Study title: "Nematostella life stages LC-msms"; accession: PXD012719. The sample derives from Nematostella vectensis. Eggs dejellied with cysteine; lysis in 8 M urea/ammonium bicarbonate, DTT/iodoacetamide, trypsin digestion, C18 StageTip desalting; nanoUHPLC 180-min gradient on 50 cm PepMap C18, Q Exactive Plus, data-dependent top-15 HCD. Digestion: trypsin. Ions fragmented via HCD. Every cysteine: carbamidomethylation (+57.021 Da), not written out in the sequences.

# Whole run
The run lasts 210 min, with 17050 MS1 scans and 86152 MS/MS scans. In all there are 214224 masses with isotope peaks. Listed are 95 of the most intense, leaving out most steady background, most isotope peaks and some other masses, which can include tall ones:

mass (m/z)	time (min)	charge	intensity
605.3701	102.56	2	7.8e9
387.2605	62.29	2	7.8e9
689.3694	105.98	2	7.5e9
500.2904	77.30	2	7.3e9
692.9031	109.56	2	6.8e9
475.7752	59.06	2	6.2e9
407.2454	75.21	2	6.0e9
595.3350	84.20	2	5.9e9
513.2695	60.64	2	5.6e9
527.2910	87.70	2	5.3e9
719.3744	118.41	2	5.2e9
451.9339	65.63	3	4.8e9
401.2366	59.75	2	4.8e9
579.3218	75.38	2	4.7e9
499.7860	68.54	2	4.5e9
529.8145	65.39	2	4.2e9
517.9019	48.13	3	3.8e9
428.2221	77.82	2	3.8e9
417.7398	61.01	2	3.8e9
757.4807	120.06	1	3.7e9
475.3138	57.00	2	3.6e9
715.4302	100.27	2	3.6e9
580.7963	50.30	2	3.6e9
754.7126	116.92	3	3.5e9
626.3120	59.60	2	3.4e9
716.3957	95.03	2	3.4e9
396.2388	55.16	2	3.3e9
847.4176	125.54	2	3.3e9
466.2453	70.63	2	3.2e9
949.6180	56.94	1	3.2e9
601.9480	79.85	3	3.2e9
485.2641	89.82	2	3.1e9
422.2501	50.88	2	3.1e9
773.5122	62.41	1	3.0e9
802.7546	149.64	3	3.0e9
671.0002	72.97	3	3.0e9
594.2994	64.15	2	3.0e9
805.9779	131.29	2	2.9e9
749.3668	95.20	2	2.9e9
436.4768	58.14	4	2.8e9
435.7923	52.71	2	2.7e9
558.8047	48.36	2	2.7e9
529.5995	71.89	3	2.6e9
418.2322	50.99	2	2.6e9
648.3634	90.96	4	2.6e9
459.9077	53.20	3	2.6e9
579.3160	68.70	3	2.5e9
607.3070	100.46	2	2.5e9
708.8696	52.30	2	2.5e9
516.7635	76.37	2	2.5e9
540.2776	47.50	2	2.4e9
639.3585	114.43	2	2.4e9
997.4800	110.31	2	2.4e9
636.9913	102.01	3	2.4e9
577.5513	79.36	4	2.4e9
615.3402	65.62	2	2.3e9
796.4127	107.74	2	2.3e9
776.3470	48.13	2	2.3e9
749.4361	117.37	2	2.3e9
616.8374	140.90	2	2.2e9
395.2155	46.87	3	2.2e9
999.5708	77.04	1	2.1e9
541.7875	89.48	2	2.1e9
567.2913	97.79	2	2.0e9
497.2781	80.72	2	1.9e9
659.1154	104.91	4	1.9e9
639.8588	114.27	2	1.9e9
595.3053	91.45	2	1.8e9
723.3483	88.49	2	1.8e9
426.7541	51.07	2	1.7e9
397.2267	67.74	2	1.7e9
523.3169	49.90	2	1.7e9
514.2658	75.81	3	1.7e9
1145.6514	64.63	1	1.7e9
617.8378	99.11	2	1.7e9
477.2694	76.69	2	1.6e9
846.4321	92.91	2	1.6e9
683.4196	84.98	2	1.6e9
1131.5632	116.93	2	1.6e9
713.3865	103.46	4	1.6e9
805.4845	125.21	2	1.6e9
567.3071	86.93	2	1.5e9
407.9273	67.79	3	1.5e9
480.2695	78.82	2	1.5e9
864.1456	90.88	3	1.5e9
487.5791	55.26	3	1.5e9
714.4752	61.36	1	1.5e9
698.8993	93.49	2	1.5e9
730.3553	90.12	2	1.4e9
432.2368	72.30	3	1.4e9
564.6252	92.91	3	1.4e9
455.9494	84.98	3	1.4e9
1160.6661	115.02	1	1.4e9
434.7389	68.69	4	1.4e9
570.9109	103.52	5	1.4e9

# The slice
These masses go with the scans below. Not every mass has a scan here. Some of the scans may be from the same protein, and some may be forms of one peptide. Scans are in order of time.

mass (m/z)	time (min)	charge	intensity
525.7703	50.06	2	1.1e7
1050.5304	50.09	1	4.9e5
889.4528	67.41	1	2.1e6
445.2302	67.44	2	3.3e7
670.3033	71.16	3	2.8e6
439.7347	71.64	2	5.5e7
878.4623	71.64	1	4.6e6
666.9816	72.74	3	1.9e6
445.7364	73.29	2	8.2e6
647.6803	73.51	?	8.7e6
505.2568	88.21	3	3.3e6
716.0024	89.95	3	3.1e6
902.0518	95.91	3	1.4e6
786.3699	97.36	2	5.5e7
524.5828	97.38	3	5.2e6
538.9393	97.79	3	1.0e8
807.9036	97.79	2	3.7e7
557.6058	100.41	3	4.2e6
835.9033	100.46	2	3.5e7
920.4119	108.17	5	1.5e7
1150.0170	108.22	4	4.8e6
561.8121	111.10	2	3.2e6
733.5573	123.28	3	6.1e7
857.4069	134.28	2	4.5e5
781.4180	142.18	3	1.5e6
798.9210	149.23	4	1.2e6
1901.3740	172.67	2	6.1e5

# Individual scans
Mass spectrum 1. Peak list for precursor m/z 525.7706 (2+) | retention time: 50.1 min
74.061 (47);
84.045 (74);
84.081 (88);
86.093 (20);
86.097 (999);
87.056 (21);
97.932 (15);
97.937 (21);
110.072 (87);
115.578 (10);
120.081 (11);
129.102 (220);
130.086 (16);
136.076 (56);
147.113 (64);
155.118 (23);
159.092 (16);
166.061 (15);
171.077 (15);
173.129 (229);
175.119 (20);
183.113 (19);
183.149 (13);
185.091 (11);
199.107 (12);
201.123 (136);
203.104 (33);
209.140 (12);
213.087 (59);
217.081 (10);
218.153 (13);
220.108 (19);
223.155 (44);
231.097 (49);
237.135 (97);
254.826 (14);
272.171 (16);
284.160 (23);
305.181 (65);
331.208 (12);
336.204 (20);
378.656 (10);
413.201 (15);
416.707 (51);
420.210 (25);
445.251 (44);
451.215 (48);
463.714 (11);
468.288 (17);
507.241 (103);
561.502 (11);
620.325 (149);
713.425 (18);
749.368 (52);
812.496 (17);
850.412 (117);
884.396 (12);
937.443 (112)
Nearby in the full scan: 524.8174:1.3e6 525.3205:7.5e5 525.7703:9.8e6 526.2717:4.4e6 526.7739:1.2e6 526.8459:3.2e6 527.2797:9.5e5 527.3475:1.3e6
Labelled peaks: 147.113 (y1 +K); 218.153 (y2 +A); 305.181 (y3 +S); 420.210 (y4 +D); 507.241 (y5 +S); 620.325 (y6 +L); 749.368 (y7 +E); 850.412 (y8 +T); 937.443 (y9 +S); 201.123 (b2 +IS); 129.102 (y1-18); 130.086 (y1-17); 416.707 (y8-18^2+); 183.113 (b2-18); 284.160 (b3-18); 413.201 (b4-18); 173.129 (a2); 203.104 (internal TE-28); 213.087 (internal TE-18); 231.097 (internal TE); 74.061 (immonium T); 84.045 (immonium E-18); 84.081 (immonium K-17); 86.097 (immonium L/I)
Assignment: ISTELSDSAK
Est. probability: 0.99
Source protein: Arginine kinase 1 (NEMVEDRAFT_v1g79604, A7RER2)

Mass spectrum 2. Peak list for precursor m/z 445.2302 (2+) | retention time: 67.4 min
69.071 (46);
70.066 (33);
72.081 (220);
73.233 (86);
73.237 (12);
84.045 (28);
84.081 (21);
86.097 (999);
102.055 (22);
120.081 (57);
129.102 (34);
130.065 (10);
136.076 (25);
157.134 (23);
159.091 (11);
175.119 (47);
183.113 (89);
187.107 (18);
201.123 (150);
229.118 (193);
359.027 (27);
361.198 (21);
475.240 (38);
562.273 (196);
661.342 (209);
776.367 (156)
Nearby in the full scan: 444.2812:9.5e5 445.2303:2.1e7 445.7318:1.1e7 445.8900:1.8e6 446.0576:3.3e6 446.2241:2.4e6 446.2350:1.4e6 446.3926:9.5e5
Labelled peaks: 175.119 (y1 +R); 361.198 (y2 +W); 475.240 (y3 +N); 562.273 (y4 +S); 661.342 (y5 +V); 776.367 (y6 +D); 229.118 (b2 +ID); 201.123 (a2); 187.107 (internal VS); 72.081 (immonium V); 86.097 (immonium L/I); 159.091 (immonium W)
Assignment: IDVSNWR
Est. probability: 0.99
Source protein: Arginine kinase 1 (NEMVEDRAFT_v1g79604, A7RER2)

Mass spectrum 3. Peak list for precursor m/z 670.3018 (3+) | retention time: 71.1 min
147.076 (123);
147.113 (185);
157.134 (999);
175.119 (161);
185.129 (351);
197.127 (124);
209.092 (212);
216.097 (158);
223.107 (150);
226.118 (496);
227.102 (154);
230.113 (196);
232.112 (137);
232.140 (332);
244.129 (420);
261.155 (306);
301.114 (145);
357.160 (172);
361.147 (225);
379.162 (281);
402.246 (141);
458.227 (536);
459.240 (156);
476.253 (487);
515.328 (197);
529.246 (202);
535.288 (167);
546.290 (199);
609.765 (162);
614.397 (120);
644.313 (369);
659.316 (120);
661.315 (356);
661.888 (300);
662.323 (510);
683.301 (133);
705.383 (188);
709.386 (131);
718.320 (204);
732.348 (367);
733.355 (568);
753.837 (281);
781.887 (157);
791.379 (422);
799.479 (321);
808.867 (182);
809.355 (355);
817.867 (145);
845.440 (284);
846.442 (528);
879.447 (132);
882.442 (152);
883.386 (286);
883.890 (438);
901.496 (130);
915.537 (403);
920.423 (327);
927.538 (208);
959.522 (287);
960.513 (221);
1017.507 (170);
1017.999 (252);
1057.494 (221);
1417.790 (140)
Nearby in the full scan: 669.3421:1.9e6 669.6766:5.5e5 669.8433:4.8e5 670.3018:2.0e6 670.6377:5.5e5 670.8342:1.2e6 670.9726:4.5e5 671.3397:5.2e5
Labelled peaks: 175.119 (y1 +R); 232.140 (y2 +G); 644.313 (y5 +WPE); 791.379 (y6 +F); 920.423 (y7 +E); 1057.494 (y8 +H); 529.246 (y8^2+); 718.320 (y12^2+); 753.837 (y13^2+ +A); 817.867 (y14^2+ +Q); 883.386 (y15^2+ +M); 244.129 (b2 +DK); 609.765 (b11^2+); 683.301 (b12^2+ +F); 808.867 (y14-18^2+); 809.355 (y14-17^2+); 226.118 (b2-18); 227.102 (b2-17); 357.160 (b3-18); 216.097 (internal ASG); 230.113 (internal AAS); 379.162 (internal ASGY); 459.240 (internal KMQA); 883.890 (y15^2+ isotope)
Assignment: DKMQAASGYHEFWPEGR
Est. probability: 0.99
Source protein: Arginine kinase 1 (NEMVEDRAFT_v1g79604, A7RER2)

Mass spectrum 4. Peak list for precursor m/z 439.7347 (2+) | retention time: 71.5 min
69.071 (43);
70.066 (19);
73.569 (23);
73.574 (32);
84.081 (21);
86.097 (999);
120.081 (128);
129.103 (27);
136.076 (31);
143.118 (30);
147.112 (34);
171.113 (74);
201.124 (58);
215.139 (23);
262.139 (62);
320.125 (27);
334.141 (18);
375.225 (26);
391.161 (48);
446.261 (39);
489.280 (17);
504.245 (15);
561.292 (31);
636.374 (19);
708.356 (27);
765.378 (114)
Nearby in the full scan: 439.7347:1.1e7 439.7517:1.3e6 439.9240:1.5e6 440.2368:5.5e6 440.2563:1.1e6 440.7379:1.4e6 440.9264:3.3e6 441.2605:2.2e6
Labelled peaks: 147.112 (y1 +K); 262.139 (y2 +D); 375.225 (y3 +I); 446.261 (y4 +A); 561.292 (y5 +D); 708.356 (y6 +F); 765.378 (y7 +G); 171.113 (b2 +IG); 504.245 (b5 +FDA); 129.103 (y1-18); 143.118 (a2); 320.125 (internal GFD); 334.141 (internal FDA); 391.161 (internal GFDA); 84.081 (immonium K-17); 86.097 (immonium L/I); 120.081 (immonium F)
Assignment: IGFDAIDK
Est. probability: 0.99
Source protein: Arginine kinase 1 (NEMVEDRAFT_v1g79604, A7RER2)

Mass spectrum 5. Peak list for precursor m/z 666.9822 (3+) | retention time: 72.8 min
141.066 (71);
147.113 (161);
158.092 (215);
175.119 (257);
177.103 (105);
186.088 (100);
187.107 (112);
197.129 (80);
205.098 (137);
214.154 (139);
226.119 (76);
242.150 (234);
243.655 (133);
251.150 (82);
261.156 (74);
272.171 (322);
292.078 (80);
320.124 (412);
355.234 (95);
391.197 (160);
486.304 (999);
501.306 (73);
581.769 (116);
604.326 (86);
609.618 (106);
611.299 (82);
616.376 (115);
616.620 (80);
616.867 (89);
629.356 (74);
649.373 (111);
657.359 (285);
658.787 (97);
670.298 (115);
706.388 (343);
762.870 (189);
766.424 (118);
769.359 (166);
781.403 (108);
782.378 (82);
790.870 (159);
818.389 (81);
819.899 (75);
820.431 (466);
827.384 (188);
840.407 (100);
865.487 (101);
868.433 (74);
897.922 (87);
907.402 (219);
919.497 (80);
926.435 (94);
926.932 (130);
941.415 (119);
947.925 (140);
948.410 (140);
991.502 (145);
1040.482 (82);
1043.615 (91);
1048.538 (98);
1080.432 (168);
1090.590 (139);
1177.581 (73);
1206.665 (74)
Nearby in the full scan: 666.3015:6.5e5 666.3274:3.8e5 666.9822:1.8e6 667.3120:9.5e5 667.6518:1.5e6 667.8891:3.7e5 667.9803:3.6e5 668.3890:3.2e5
Labelled peaks: 175.119 (y1 +R); 486.304 (y4 +PTL); 243.655 (y4^2+); 649.373 (y5 +Y); 706.388 (y6 +G); 820.431 (y7 +N); 919.497 (y8 +V); 1048.538 (y9 +E); 1177.581 (y10 +E); 790.870 (y13^2+ +CDK); 840.407 (y14^2+ +V); 897.922 (y15^2+ +D); 926.435 (y16^2+ +G); 205.098 (b2 +FG); 320.124 (b3 +D); 1080.432 (b9); 158.092 (y1-17); 177.103 (a2); 926.932 (y16^2+ isotope)
Assignment: FGDVCDKEEVNGYPTLR
Est. probability: 0.99
Source protein: Thioredoxin domain-containing protein (NEMVEDRAFT_v1g242783, A7S4E7)

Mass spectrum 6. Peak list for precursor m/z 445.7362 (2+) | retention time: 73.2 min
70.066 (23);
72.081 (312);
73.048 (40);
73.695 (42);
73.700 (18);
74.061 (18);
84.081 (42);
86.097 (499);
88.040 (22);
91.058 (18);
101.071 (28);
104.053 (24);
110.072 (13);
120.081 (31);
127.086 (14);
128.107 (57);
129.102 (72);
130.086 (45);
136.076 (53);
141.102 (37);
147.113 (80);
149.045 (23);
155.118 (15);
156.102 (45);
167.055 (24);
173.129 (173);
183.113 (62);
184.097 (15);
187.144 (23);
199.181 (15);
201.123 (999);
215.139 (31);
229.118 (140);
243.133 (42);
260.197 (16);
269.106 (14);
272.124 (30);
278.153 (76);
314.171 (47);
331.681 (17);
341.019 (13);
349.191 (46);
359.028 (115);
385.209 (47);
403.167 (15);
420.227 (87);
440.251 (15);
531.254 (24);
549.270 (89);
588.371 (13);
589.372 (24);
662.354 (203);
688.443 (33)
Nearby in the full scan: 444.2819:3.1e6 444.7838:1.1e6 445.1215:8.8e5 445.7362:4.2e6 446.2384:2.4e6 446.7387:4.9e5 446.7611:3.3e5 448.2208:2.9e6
Labelled peaks: 147.113 (y1 +K); 278.153 (y2 +M); 349.191 (y3 +A); 420.227 (y4 +A); 549.270 (y5 +E); 662.354 (y6 +I); 331.681 (y6^2+); 229.118 (b2 +DI); 129.102 (y1-18); 130.086 (y1-17); 531.254 (y5-18); 88.040 (a1); 201.123 (a2); 215.139 (internal IE-28); 243.133 (internal IE); 272.124 (internal EAA); 314.171 (internal IEA); 385.209 (internal IEAA); 403.167 (internal EAAM); 84.081 (immonium K-17); 86.097 (immonium L/I); 104.053 (immonium M)
Assignment: DIIEAAMK
Est. probability: 0.99
Source protein: Arginine kinase 1 (NEMVEDRAFT_v1g79604, A7RER2)

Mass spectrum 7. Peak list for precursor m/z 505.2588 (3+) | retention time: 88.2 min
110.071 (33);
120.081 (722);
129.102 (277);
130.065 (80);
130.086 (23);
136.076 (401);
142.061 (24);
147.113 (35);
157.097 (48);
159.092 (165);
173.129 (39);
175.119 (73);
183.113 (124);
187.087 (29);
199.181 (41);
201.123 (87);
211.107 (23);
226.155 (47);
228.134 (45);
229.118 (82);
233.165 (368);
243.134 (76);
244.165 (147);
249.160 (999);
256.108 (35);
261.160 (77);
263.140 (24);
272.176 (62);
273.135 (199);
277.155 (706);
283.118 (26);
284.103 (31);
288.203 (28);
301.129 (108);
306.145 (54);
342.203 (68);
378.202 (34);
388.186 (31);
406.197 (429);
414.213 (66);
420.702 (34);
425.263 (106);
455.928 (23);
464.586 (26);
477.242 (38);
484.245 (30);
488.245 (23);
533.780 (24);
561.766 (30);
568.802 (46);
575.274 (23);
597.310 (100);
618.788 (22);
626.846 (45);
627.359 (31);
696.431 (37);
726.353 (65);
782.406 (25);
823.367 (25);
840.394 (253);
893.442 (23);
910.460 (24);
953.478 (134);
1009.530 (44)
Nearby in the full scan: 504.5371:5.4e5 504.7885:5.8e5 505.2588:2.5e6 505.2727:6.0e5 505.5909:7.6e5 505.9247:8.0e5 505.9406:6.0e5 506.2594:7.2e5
Labelled peaks: 175.119 (y1 +R); 288.203 (y2 +L); 425.263 (y3 +H); 597.310 (y5 +GD); 726.353 (y6 +E); 840.394 (y7 +N); 420.702 (y7^2+); 953.478 (y8 +I); 477.242 (y8^2+); 261.160 (b2 +FL); 823.367 (y7-17); 561.766 (y9-17^2+); 618.788 (y10-17^2+); 233.165 (a2); 414.213 (internal LNW); 110.071 (immonium H); 120.081 (immonium F); 159.092 (immonium W)
Assignment: FLNWINEGDHLR
Est. probability: 0.99
Source protein: Arginine kinase 1 (NEMVEDRAFT_v1g79604, A7RER2)

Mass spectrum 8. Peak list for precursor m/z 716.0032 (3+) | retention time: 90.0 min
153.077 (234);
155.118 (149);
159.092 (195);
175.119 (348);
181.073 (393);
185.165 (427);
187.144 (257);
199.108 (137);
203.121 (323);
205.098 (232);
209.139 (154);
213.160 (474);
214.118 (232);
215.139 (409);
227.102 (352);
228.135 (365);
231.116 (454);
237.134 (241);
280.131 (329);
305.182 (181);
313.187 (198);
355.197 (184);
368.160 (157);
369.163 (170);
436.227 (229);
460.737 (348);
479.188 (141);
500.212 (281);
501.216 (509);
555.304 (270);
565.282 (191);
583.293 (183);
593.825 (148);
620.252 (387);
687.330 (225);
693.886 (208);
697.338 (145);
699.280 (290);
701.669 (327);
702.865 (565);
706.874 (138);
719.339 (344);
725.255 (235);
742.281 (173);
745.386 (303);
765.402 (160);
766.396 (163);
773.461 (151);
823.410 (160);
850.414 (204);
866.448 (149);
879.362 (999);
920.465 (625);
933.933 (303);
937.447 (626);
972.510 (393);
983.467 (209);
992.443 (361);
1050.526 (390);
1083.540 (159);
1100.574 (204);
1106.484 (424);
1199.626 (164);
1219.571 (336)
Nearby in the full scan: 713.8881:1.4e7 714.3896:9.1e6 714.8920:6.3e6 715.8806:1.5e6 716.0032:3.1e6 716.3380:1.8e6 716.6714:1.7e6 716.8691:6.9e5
Labelled peaks: 305.182 (y3 +SAK); 850.414 (y8); 937.447 (y9 +S); 1050.526 (y10 +I); 702.865 (y13^2+ +PEK); 933.933 (y17^2+); 983.467 (y18^2+ +V); 181.073 (b1 +(+43.01)-H); 742.281 (b6); 153.077 (a1)
Assignment: (+43.01)-HVTDMDPEKISTELSDSAK
Est. probability: 0.40
Source protein: Arginine kinase 1 (NEMVEDRAFT_v1g79604, A7RER2), if the peptide is right

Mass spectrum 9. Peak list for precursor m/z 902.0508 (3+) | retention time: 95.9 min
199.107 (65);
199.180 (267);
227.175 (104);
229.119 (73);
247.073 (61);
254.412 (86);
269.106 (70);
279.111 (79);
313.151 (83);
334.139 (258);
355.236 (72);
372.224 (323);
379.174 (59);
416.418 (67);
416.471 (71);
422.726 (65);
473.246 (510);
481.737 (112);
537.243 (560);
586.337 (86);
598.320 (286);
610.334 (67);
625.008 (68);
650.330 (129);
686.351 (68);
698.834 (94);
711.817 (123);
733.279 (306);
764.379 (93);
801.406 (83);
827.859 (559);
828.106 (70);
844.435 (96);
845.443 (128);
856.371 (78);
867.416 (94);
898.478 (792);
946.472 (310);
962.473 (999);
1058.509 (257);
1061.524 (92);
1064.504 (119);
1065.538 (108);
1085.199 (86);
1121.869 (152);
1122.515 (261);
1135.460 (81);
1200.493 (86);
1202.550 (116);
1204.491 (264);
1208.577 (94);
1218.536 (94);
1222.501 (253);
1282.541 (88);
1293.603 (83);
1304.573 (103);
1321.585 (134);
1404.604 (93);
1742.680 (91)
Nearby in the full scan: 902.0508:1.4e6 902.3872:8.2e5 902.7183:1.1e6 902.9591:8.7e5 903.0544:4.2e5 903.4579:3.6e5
Labelled peaks: 379.174 (y3 +GM(+15.99)R); 537.243 (y5 +GT); 650.330 (y6 +I); 764.379 (y7 +N); 962.473 (y9 +PT); 481.737 (y9^2+); 1122.515 (y10 +C); 1282.541 (y11 +C); 334.139 (b3 +DAF); 733.279 (b6 +MMH); 1135.460 (b10); 1222.501 (b11 +S); 1321.585 (b12 +V); 711.817 (b13^2+ +T); 1742.680 (b15 +CC); 473.246 (y5-64); 898.478 (y9-64); 1058.509 (y10-64); 1218.536 (y11-64); 1204.491 (b11-18); 1404.604 (b13-18); 313.151 (internal PTN)
Assignment: DAFMMHPTFGSVTCCPTNIGTGM(+15.99)R
Est. probability: 0.99
Source protein: Arginine kinase 1 (NEMVEDRAFT_v1g79604, A7RER2)

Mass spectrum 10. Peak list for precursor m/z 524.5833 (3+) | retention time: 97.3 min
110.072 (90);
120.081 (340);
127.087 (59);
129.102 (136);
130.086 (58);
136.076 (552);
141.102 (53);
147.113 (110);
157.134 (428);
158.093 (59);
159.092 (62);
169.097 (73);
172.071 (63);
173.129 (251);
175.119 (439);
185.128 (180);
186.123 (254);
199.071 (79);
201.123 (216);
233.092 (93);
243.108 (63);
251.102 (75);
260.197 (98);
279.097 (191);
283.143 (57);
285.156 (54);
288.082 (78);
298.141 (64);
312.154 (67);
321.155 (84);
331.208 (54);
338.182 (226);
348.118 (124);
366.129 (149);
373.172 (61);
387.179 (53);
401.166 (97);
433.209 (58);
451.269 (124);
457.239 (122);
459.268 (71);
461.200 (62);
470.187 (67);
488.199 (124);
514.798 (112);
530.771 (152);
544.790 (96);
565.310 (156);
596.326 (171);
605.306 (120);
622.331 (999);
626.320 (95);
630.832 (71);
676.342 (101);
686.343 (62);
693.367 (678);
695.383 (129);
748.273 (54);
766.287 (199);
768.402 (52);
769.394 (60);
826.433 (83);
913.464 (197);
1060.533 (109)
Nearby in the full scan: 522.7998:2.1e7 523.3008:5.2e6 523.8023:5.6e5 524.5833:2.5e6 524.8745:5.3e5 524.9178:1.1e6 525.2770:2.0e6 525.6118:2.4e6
Labelled peaks: 175.119 (y1 +R); 338.182 (y2 +Y); 451.269 (y3 +L); 565.310 (y4 +N); 622.331 (y5 +G); 693.367 (y6 +A); 279.097 (b2 +YD); 366.129 (b3 +S); 766.287 (b7); 158.093 (y1-17); 321.155 (y2-17); 605.306 (y5-17); 676.342 (y6-17); 348.118 (b3-18); 461.200 (b4-18); 748.273 (b7-18); 251.102 (a2); 157.134 (internal LA-28); 172.071 (internal GN); 173.129 (internal SL-28); 185.128 (internal LA); 201.123 (internal SL); 243.108 (internal AGN); 285.156 (internal GNL); 288.082 (internal GDD); 373.172 (internal DSLG); 401.166 (internal LGDD); 136.076 (immonium Y)
Assignment: YDSLGDDLAGNLYR
Est. probability: 0.99
Source protein: Arginine kinase 1 (NEMVEDRAFT_v1g79604, A7RER2)

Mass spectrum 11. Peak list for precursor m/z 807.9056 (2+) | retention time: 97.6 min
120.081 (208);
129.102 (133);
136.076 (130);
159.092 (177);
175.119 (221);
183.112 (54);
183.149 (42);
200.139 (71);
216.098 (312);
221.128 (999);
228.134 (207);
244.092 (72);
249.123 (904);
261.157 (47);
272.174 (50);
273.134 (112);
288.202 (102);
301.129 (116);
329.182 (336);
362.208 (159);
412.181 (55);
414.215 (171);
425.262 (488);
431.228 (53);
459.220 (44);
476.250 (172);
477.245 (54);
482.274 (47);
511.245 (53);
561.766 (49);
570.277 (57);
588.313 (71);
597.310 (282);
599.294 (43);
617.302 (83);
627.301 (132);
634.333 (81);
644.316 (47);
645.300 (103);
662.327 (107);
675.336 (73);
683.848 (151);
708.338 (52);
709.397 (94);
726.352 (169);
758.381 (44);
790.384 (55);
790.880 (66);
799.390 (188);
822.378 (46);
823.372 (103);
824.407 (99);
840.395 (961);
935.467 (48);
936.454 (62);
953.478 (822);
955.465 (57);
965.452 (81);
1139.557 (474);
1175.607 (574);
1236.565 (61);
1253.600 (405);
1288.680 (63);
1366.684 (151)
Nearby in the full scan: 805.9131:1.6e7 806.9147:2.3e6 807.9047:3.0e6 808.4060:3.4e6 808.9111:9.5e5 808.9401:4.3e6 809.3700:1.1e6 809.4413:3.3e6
Compared with scan 7, the neutral mass is about 101.04 Da heavier. The peaks in common include that scan's y1, y2, y3, y5, y6, y7, y8 and y8^2+. Shifted by that mass: scan 7's b2 to 362.208 (b3 here).
Labelled peaks: 175.119 (y1 +R); 288.202 (y2 +L); 425.262 (y3 +H); 597.310 (y5 +GD); 726.352 (y6 +E); 840.395 (y7 +N); 953.478 (y8 +I); 477.245 (y8^2+); 1139.557 (y9 +W); 570.277 (y9^2+); 1253.600 (y10 +N); 627.301 (y10^2+); 1366.684 (y11 +L); 683.848 (y11^2+); 249.123 (b2 +TF); 362.208 (b3 +L); 476.250 (b4 +N); 662.327 (b5 +W); 708.338 (y6-18); 822.378 (y7-18); 823.372 (y7-17); 935.467 (y8-18); 936.454 (y8-17); 561.766 (y9-17^2+); 1236.565 (y10-17); 675.336 (y11-17^2+); 459.220 (b4-17); 644.316 (b5-18); 645.300 (b5-17); 758.381 (b6-17); 221.128 (a2); 634.333 (a5); 799.390 (prec-17^2+); 200.139 (internal LN-28); 216.098 (internal NE-28); 228.134 (internal LN); 244.092 (internal NE); 261.157 (internal FL); 273.134 (internal NW-28); 301.129 (internal NW); 414.215 (internal LNW); 120.081 (immonium F); 159.092 (immonium W)
Assignment: TFLNWINEGDHLR
Est. probability: 0.99
Source protein: Arginine kinase 1 (NEMVEDRAFT_v1g79604, A7RER2)

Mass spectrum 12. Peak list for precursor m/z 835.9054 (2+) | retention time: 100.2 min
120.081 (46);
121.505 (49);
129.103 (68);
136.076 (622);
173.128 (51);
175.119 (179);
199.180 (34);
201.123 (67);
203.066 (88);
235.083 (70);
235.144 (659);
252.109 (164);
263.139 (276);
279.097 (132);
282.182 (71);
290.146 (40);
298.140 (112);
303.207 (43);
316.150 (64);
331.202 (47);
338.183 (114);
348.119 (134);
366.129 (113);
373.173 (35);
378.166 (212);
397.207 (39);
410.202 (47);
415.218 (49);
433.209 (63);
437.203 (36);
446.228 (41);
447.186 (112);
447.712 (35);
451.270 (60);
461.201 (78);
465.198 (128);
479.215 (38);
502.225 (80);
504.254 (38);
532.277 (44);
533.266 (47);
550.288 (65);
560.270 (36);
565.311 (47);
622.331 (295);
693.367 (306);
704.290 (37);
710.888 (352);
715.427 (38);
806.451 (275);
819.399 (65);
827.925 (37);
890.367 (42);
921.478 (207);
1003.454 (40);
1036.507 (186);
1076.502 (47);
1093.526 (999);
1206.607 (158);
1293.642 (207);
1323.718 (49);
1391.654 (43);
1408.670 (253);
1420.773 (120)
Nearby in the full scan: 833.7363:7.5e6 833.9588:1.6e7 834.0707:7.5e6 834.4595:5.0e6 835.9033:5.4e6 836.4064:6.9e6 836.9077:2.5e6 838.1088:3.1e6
Relative to scan 10, the neutral mass is about 99.07 Da heavier. Shared peaks include that scan's y1, y2, y3, y4, y5 and y6. Moved by the same mass: scan 10's b2 to 378.166 (b3 here), b3 to 465.198 (b4 here).
Labelled peaks: 175.119 (y1 +R); 338.183 (y2 +Y); 451.270 (y3 +L); 565.311 (y4 +N); 622.331 (y5 +G); 693.367 (y6 +A); 806.451 (y7 +L); 921.478 (y8 +D); 1036.507 (y9 +D); 1093.526 (y10 +G); 1206.607 (y11 +L); 1293.642 (y12 +S); 1408.670 (y13 +D); 263.139 (b2 +VY); 378.166 (b3 +D); 465.198 (b4 +S); 1076.502 (y10-17); 1391.654 (y13-17); 447.186 (b4-18); 560.270 (b5-18); 235.144 (a2); 437.203 (a4); 173.128 (internal SL-28); 201.123 (internal SL); 203.066 (internal DS); 279.097 (internal YD); 298.140 (internal DSL-18); 316.150 (internal DSL); 348.119 (internal YDS-18); 366.129 (internal YDS); 373.173 (internal DSLG); 479.215 (internal YDSL); 136.076 (immonium Y)
Assignment: VYDSLGDDLAGNLYR
Est. probability: 0.99
Source protein: Arginine kinase 1 (NEMVEDRAFT_v1g79604, A7RER2)

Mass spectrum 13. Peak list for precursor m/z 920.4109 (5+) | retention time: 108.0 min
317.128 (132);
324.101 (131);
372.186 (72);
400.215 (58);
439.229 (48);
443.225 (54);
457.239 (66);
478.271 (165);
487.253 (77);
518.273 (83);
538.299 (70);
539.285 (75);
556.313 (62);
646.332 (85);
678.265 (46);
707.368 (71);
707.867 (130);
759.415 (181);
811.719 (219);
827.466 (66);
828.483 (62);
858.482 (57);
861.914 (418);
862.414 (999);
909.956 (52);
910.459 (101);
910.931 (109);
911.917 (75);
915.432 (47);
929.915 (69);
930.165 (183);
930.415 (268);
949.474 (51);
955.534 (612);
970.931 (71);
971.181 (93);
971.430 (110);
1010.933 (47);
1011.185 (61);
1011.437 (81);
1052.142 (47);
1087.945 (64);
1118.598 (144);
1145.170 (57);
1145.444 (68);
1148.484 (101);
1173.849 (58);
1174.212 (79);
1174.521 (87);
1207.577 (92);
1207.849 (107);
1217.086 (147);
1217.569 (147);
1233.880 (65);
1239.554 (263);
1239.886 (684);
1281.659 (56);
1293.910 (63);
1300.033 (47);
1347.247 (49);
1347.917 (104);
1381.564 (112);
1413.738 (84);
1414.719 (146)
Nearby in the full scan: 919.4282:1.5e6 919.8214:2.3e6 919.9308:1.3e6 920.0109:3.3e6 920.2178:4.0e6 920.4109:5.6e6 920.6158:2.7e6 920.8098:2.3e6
Labelled peaks: 518.273 (y4); 646.332 (y5 +Q); 759.415 (y6 +I); 858.482 (y7 +V); 955.534 (y8 +P); 478.271 (y8^2+); 1118.598 (y9 +Y); 1281.659 (y10 +Y); 909.956 (y14^2+); 1239.554 (y31^3+); 1293.910 (y32^3+ +Y); 1347.247 (y33^3+ +C); 400.215 (b4); 457.239 (b5 +G); 556.313 (b6 +V); 439.229 (b5-18); 538.299 (b6-18); 539.285 (b6-17); 317.128 (internal GVC); 372.186 (internal NTGV); 910.459 (y14^2+ isotope); 1239.886 (y31^3+ isotope)
Assignment: AINTGVCYPTSFMGCHAGDKESYDDFKDFYYPVIQAYHK picked at isotope +3
Est. probability: 0.90
Source protein: Arginine kinase 1 (NEMVEDRAFT_v1g79604, A7RER2)

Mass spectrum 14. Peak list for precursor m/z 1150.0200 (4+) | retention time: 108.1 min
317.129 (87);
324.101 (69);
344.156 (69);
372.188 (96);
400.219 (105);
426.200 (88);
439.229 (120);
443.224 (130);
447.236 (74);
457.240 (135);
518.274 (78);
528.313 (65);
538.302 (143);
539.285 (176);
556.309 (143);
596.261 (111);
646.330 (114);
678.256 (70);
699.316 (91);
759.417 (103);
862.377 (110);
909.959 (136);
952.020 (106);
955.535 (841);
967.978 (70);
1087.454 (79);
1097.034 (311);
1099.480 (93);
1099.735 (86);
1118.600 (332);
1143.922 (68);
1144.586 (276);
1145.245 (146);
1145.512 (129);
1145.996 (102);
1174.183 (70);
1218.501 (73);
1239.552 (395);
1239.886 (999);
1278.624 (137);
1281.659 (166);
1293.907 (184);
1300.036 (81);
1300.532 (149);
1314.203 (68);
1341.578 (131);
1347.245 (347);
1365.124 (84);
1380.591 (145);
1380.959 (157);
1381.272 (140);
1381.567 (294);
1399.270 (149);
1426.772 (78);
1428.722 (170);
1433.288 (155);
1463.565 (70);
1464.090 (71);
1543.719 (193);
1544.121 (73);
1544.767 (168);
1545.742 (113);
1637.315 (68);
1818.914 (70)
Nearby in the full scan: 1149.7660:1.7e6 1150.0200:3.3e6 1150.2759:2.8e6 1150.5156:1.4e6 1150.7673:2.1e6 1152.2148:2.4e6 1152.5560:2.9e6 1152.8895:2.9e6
Labelled peaks: 447.236 (y3 +YHK); 518.274 (y4 +A); 646.330 (y5 +Q); 759.417 (y6 +I); 955.535 (y8 +PV); 1118.600 (y9 +Y); 1281.659 (y10 +Y); 1428.722 (y11 +F); 1818.914 (y14 +FKD); 909.959 (y14^2+); 1278.624 (y20^2+); 1239.552 (y31^3+); 1293.907 (y32^3+ +Y); 1347.245 (y33^3+ +C); 1399.270 (y35^3+ +GV); 400.219 (b4); 457.240 (b5 +G); 556.309 (b6 +V); 439.229 (b5-18); 538.302 (b6-18); 539.285 (b6-17); 699.316 (b7-17); 862.377 (b8-17); 528.313 (a6); 1145.245 (prec-17^4+); 317.129 (internal GVC); 324.101 (internal CY); 372.188 (internal NTGV); 1239.886 (y31^3+ isotope)
Assignment: AINTGVCYPTSFMGCHAGDKESYDDFKDFYYPVIQAYHK picked at isotope +2
Est. probability: 0.90
Source protein: Arginine kinase 1 (NEMVEDRAFT_v1g79604, A7RER2)

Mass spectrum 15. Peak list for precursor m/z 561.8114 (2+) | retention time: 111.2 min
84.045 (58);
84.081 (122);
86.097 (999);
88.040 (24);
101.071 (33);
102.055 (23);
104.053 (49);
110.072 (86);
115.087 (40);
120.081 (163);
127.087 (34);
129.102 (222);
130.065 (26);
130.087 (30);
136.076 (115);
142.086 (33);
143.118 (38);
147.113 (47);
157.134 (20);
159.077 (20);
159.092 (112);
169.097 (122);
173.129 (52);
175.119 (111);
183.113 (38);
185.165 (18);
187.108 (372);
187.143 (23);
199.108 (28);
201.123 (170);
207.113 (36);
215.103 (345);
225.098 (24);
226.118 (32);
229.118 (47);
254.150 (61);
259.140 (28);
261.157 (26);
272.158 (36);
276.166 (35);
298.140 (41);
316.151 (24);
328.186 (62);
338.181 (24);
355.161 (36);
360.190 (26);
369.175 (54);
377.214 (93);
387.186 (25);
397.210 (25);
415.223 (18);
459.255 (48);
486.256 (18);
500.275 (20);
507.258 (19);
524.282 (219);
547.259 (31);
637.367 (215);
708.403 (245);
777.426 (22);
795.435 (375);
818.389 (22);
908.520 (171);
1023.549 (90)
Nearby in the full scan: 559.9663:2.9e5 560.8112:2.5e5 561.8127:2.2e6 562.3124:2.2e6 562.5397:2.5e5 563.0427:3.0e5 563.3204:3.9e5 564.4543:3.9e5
Labelled peaks: 175.119 (y1 +R); 276.166 (y2 +T); 377.214 (y3 +T); 524.282 (y4 +F); 637.367 (y5 +L); 708.403 (y6 +A); 795.435 (y7 +S); 908.520 (y8 +L); 1023.549 (y9 +D); 215.103 (b2 +VD); 328.186 (b3 +L); 415.223 (b4 +S); 486.256 (b5 +A); 259.140 (y2-17); 360.190 (y3-17); 507.258 (y4-17); 777.426 (y7-18); 397.210 (b4-18); 187.108 (a2); 159.077 (internal SA); 173.129 (internal LS-28); 183.113 (internal LS-18); 201.123 (internal LS); 229.118 (internal DL); 261.157 (internal LF); 298.140 (internal DLS-18); 316.151 (internal DLS); 387.186 (internal DLSA); 86.097 (immonium L/I); 88.040 (immonium D); 120.081 (immonium F)
Assignment: VDLSALFTTR
Est. probability: 0.99
Source protein: Gelsolin-like domain-containing protein (NEMVEDRAFT_v1g192951, A7SS67)

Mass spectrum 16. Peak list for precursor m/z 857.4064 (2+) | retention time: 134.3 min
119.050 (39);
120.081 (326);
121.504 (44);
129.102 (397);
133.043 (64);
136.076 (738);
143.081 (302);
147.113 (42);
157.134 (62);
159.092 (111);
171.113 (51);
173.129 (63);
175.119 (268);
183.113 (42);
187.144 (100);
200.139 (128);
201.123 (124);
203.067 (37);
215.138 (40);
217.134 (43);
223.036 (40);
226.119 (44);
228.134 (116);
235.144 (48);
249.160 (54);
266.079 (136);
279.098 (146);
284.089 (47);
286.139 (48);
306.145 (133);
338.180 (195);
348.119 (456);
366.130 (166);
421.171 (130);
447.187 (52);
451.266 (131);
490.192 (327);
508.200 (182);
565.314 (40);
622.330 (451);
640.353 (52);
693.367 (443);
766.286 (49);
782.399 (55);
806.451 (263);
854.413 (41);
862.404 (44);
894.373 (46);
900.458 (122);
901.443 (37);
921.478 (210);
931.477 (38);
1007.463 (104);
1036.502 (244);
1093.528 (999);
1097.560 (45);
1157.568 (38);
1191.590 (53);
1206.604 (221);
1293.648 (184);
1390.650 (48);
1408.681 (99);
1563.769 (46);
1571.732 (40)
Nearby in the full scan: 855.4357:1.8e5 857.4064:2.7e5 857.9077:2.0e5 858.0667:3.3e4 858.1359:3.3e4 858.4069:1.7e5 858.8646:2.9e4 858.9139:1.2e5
Relative to scan 12, this peptide measures about 43.00 Da heavier. Recurring here: scan 12's y6, y7, y8, y9, y10, y11, y12 and y13. Moved by the same mass: scan 12's b2 to 306.145, b3 to 421.171, b4 to 508.200.
Labelled peaks: 175.119 (y1 +R); 338.180 (y2 +Y); 451.266 (y3 +L); 565.314 (y4 +N); 622.330 (y5 +G); 693.367 (y6 +A); 806.451 (y7 +L); 921.478 (y8 +D); 1036.502 (y9 +D); 1093.528 (y10 +G); 1206.604 (y11 +L); 1293.648 (y12 +S); 1408.681 (y13 +D); 1571.732 (y14 +Y); 143.081 (b1 +(+43.01)-V); 306.145 (b2 +Y); 421.171 (b3 +D); 508.200 (b4 +S); 1390.650 (y13-18); 490.192 (b4-18); 171.113 (internal LG); 173.129 (internal SL-28); 183.113 (internal SL-18); 200.139 (internal NL-28); 201.123 (internal SL); 203.067 (internal DS); 228.134 (internal NL); 279.098 (internal YD); 286.139 (internal LGD); 348.119 (internal YDS-18); 366.130 (internal YDS); 136.076 (immonium Y)
Assignment: (+43.01)-VYDSLGDDLAGNLYR
Est. probability: 0.85
Source protein: Arginine kinase 1 (NEMVEDRAFT_v1g79604, A7RER2)

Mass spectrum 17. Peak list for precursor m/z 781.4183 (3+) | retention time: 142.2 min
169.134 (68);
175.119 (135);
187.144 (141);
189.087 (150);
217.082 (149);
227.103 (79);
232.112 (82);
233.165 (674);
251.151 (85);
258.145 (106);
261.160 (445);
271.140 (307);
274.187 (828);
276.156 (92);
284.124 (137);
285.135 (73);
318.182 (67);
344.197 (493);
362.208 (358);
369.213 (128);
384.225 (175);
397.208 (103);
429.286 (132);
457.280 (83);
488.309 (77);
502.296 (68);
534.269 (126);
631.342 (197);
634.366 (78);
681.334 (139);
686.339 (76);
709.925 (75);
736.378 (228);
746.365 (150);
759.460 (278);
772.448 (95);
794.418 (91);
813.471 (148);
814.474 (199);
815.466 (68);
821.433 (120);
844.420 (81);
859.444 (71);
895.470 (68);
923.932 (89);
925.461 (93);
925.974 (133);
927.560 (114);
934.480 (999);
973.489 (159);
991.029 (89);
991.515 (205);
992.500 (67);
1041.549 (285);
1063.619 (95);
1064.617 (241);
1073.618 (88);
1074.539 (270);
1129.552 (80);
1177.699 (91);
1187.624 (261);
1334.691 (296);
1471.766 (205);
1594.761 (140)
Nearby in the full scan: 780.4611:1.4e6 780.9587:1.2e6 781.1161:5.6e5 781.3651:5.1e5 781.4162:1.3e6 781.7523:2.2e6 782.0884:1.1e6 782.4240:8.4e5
Labelled peaks: 175.119 (y1 +R); 274.187 (y2 +V); 502.296 (y4 +LD); 631.342 (y5 +E); 746.365 (y6 +D); 859.444 (y7 +L); 973.489 (y8 +N); 1074.539 (y9 +T); 1187.624 (y10 +L); 1334.691 (y11 +F); 1471.766 (y12 +H); 736.378 (y12^2+); 821.433 (y14^2+ +GI); 934.480 (y16^2+ +PE); 991.029 (y17^2+ +L); 1041.549 (y18^2+ +T); 261.160 (b2 +LF); 362.208 (b3 +T); 925.974 (y16-17^2+); 344.197 (b3-18); 457.280 (b4-18); 233.165 (a2); 227.103 (internal PE); 251.151 (internal IH); 284.124 (internal PEG); 285.135 (internal HF); 397.208 (internal LPEG); 534.269 (internal PEGIH); 681.334 (internal PEGIHF)
Assignment: LFTLPEGIHFLTNLDELDVR
Est. probability: 0.99
Source protein: Gelsolin-like domain-containing protein (NEMVEDRAFT_v1g192951, A7SS67)

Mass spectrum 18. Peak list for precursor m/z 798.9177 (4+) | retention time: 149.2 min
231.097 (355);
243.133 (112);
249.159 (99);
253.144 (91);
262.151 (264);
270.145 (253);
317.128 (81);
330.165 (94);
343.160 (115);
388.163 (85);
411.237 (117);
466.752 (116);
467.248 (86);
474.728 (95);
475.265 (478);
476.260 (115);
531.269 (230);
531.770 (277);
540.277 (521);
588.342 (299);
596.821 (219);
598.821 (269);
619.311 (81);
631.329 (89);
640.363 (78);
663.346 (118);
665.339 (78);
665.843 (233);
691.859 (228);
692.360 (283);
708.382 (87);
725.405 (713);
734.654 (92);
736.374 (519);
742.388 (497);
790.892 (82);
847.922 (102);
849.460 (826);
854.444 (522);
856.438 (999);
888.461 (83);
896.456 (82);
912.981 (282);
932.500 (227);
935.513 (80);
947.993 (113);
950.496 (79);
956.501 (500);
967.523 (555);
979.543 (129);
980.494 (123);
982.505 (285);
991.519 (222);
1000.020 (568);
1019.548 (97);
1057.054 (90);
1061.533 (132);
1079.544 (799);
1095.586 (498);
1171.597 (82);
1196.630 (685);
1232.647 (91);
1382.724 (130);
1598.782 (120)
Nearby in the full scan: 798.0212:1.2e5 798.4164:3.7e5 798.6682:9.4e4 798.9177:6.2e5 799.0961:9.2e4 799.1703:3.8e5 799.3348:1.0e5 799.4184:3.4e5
Labelled peaks: 262.151 (y2 +SR); 475.265 (y4 +NV); 588.342 (y5 +L); 725.405 (y6 +H); 854.444 (y7 +E); 967.523 (y8 +L); 1095.586 (y9 +Q); 1196.630 (y10 +T); 598.821 (y10^2+); 1382.724 (y11 +W); 691.859 (y11^2+); 742.388 (y12^2+ +T); 1598.782 (y13 +D); 856.438 (y14^2+ +I); 912.981 (y15^2+ +L); 956.501 (y16^2+ +S); 1000.020 (y17^2+ +S); 1171.597 (y20^2+ +TEL); 665.339 (b6); 736.374 (b7 +A); 849.460 (b8 +I); 950.496 (b9 +T); 1079.544 (b10 +E); 540.277 (b10^2+); 596.821 (b11^2+ +L); 708.382 (y6-17); 790.892 (y13-18^2+); 847.922 (y14-17^2+); 947.993 (y16-17^2+); 991.519 (y17-17^2+); 932.500 (b9-18); 466.752 (b9-18^2+); 467.248 (b9-17^2+); 1061.533 (b10-18); 531.269 (b10-18^2+); 531.770 (b10-17^2+); 631.329 (b12-18^2+); 896.456 (b17-17^2+); 231.097 (internal TE); 243.133 (internal EL); 330.165 (internal ELS); 692.360 (y11^2+ isotope)
Assignment: VNLSHNAITELSSLIDTWTQLEHLNVSR picked at isotope +2
Est. probability: 0.99
Source protein: Gelsolin-like domain-containing protein (NEMVEDRAFT_v1g192951, A7SS67)

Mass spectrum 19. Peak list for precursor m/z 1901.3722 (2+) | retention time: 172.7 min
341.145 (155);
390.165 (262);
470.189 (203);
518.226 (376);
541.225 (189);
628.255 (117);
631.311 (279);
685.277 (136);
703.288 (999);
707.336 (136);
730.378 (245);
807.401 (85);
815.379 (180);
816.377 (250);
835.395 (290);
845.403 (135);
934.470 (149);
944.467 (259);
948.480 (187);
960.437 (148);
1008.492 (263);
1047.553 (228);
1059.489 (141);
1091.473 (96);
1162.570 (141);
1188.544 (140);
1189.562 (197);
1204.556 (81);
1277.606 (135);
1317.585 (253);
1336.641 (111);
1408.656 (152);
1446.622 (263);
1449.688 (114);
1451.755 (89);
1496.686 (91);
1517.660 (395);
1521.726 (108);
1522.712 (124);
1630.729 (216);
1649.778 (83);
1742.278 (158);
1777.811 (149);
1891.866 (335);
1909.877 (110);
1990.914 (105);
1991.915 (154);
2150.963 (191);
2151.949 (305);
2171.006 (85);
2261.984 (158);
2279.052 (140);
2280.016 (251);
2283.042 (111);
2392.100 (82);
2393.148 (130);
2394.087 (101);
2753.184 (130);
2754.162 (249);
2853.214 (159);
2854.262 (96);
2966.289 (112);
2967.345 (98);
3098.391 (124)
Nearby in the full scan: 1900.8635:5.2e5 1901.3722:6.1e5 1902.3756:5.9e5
Labelled peaks: 703.288 (y7); 816.377 (y8 +L); 944.467 (y9 +K); 1059.489 (y10 +D); 1188.544 (y11 +E); 1317.585 (y12 +E); 1446.622 (y13 +E); 1517.660 (y14 +A); 1630.729 (y15 +L); 1777.811 (y16 +F); 1891.866 (y17 +N); 1990.914 (y18 +V); 2150.963 (y19 +C); 2279.052 (y20 +Q); 2392.100 (y21 +I); 2753.184 (y24 +DDM); 707.336 (b6); 835.395 (b7 +Q); 948.480 (b8 +L); 1047.553 (b9 +V); 1162.570 (b10 +D); 1277.606 (b11 +D); 1408.656 (b12 +M); 1521.726 (b13 +I); 1649.778 (b14 +Q); 2283.042 (b19); 685.277 (y7-18); 2261.984 (y20-17); 2151.949 (b18-18); 2967.345 (b25-17); 807.401 (a7); 341.145 (internal PNE); 390.165 (internal PEY); 470.189 (internal PNEE); 518.226 (internal PEYQ); 541.225 (internal PNEEA); 628.255 (internal PNEEAS); 631.311 (internal PEYQL); 730.378 (internal PEYQLV); 1991.915 (y18 isotope)
Assignment: IGFPEYQLVDDMIQCVNFLAEEEDKLPNEEASG picked at isotope +2
Est. probability: 0.40
Competing matches: IGFPEYQLVDDMIQ(+0.98)CVNFLAEEEDKLPNEEASG picked at isotope +1 - 0.40; IGFPEYQLVDDMIQCVN(+0.98)FLAEEEDKLPNEEASG picked at isotope +1 - 0.20
Either deamidation, or the instrument picked a heavier isotope.
Source protein: Arginine kinase 1 (NEMVEDRAFT_v1g79604, A7RER2)

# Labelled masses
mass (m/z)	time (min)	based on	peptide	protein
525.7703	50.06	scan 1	ISTELSDSAK	Arginine kinase 1 (A7RER2)
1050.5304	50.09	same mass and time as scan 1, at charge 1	ISTELSDSAK	Arginine kinase 1 (A7RER2)
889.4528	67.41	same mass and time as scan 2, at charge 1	IDVSNWR	Arginine kinase 1 (A7RER2)
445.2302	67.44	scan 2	IDVSNWR	Arginine kinase 1 (A7RER2)
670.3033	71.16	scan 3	DKMQAASGYHEFWPEGR	Arginine kinase 1 (A7RER2)
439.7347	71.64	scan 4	IGFDAIDK	Arginine kinase 1 (A7RER2)
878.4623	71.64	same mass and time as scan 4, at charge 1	IGFDAIDK	Arginine kinase 1 (A7RER2)
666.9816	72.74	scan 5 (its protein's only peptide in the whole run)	FGDVCDKEEVNGYPTLR	Thioredoxin domain-containing protein (A7S4E7) (rests on one peptide)
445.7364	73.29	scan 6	DIIEAAMK	Arginine kinase 1 (A7RER2)
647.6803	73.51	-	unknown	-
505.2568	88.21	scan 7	FLNWINEGDHLR	Arginine kinase 1 (A7RER2)
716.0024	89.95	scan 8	(+43.01)-HVTDMDPEKISTELSDSAK (only a guess)	Arginine kinase 1 (A7RER2), if the peptide is right
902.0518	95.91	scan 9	DAFMMHPTFGSVTCCPTNIGTGM(+15.99)R	Arginine kinase 1 (A7RER2)
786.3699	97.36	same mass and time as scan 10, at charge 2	YDSLGDDLAGNLYR	Arginine kinase 1 (A7RER2)
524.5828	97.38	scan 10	YDSLGDDLAGNLYR	Arginine kinase 1 (A7RER2)
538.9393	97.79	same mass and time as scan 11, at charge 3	TFLNWINEGDHLR	Arginine kinase 1 (A7RER2)
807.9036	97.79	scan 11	TFLNWINEGDHLR	Arginine kinase 1 (A7RER2)
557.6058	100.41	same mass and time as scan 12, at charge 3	VYDSLGDDLAGNLYR	Arginine kinase 1 (A7RER2)
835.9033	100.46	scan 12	VYDSLGDDLAGNLYR	Arginine kinase 1 (A7RER2)
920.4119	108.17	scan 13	AINTGVCYPTSFMGCHAGDKESYDDFKDFYYPVIQAYHK picked at isotope +3	Arginine kinase 1 (A7RER2)
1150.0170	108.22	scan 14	AINTGVCYPTSFMGCHAGDKESYDDFKDFYYPVIQAYHK picked at isotope +2	Arginine kinase 1 (A7RER2)
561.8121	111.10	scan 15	VDLSALFTTR	Gelsolin-like domain-containing protein (A7SS67)
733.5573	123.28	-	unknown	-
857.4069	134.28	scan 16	(+43.01)-VYDSLGDDLAGNLYR	Arginine kinase 1 (A7RER2)
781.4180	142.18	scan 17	LFTLPEGIHFLTNLDELDVR	Gelsolin-like domain-containing protein (A7SS67)
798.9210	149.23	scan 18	VNLSHNAITELSSLIDTWTQLEHLNVSR picked at isotope +2	Gelsolin-like domain-containing protein (A7SS67)
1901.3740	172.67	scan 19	IGFPEYQLVDDMIQCVNFLAEEEDKLPNEEASG picked at isotope +2 (uncertain)	Arginine kinase 1 (A7RER2)

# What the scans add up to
- Scans 1, 2, 3, 4, 6, 7, 9, 10, 11, 12, 13, 14, 16 and 19: 12 peptides of Arginine kinase 1 (NEMVEDRAFT_v1g79604, A7RER2). These scans cover residues 34-41, 76-114, 132-141, 179-193, 216-232, 241-253, 289-312, 326-333, 356-362 and 364-396 of its 396 residues. Scan 8 may belong here too.
- Scans 15, 17 and 18: 3 peptides of Gelsolin-like domain-containing protein (NEMVEDRAFT_v1g192951, A7SS67). These scans cover residues 220-247, 321-340 and 848-857 of its 899 residues.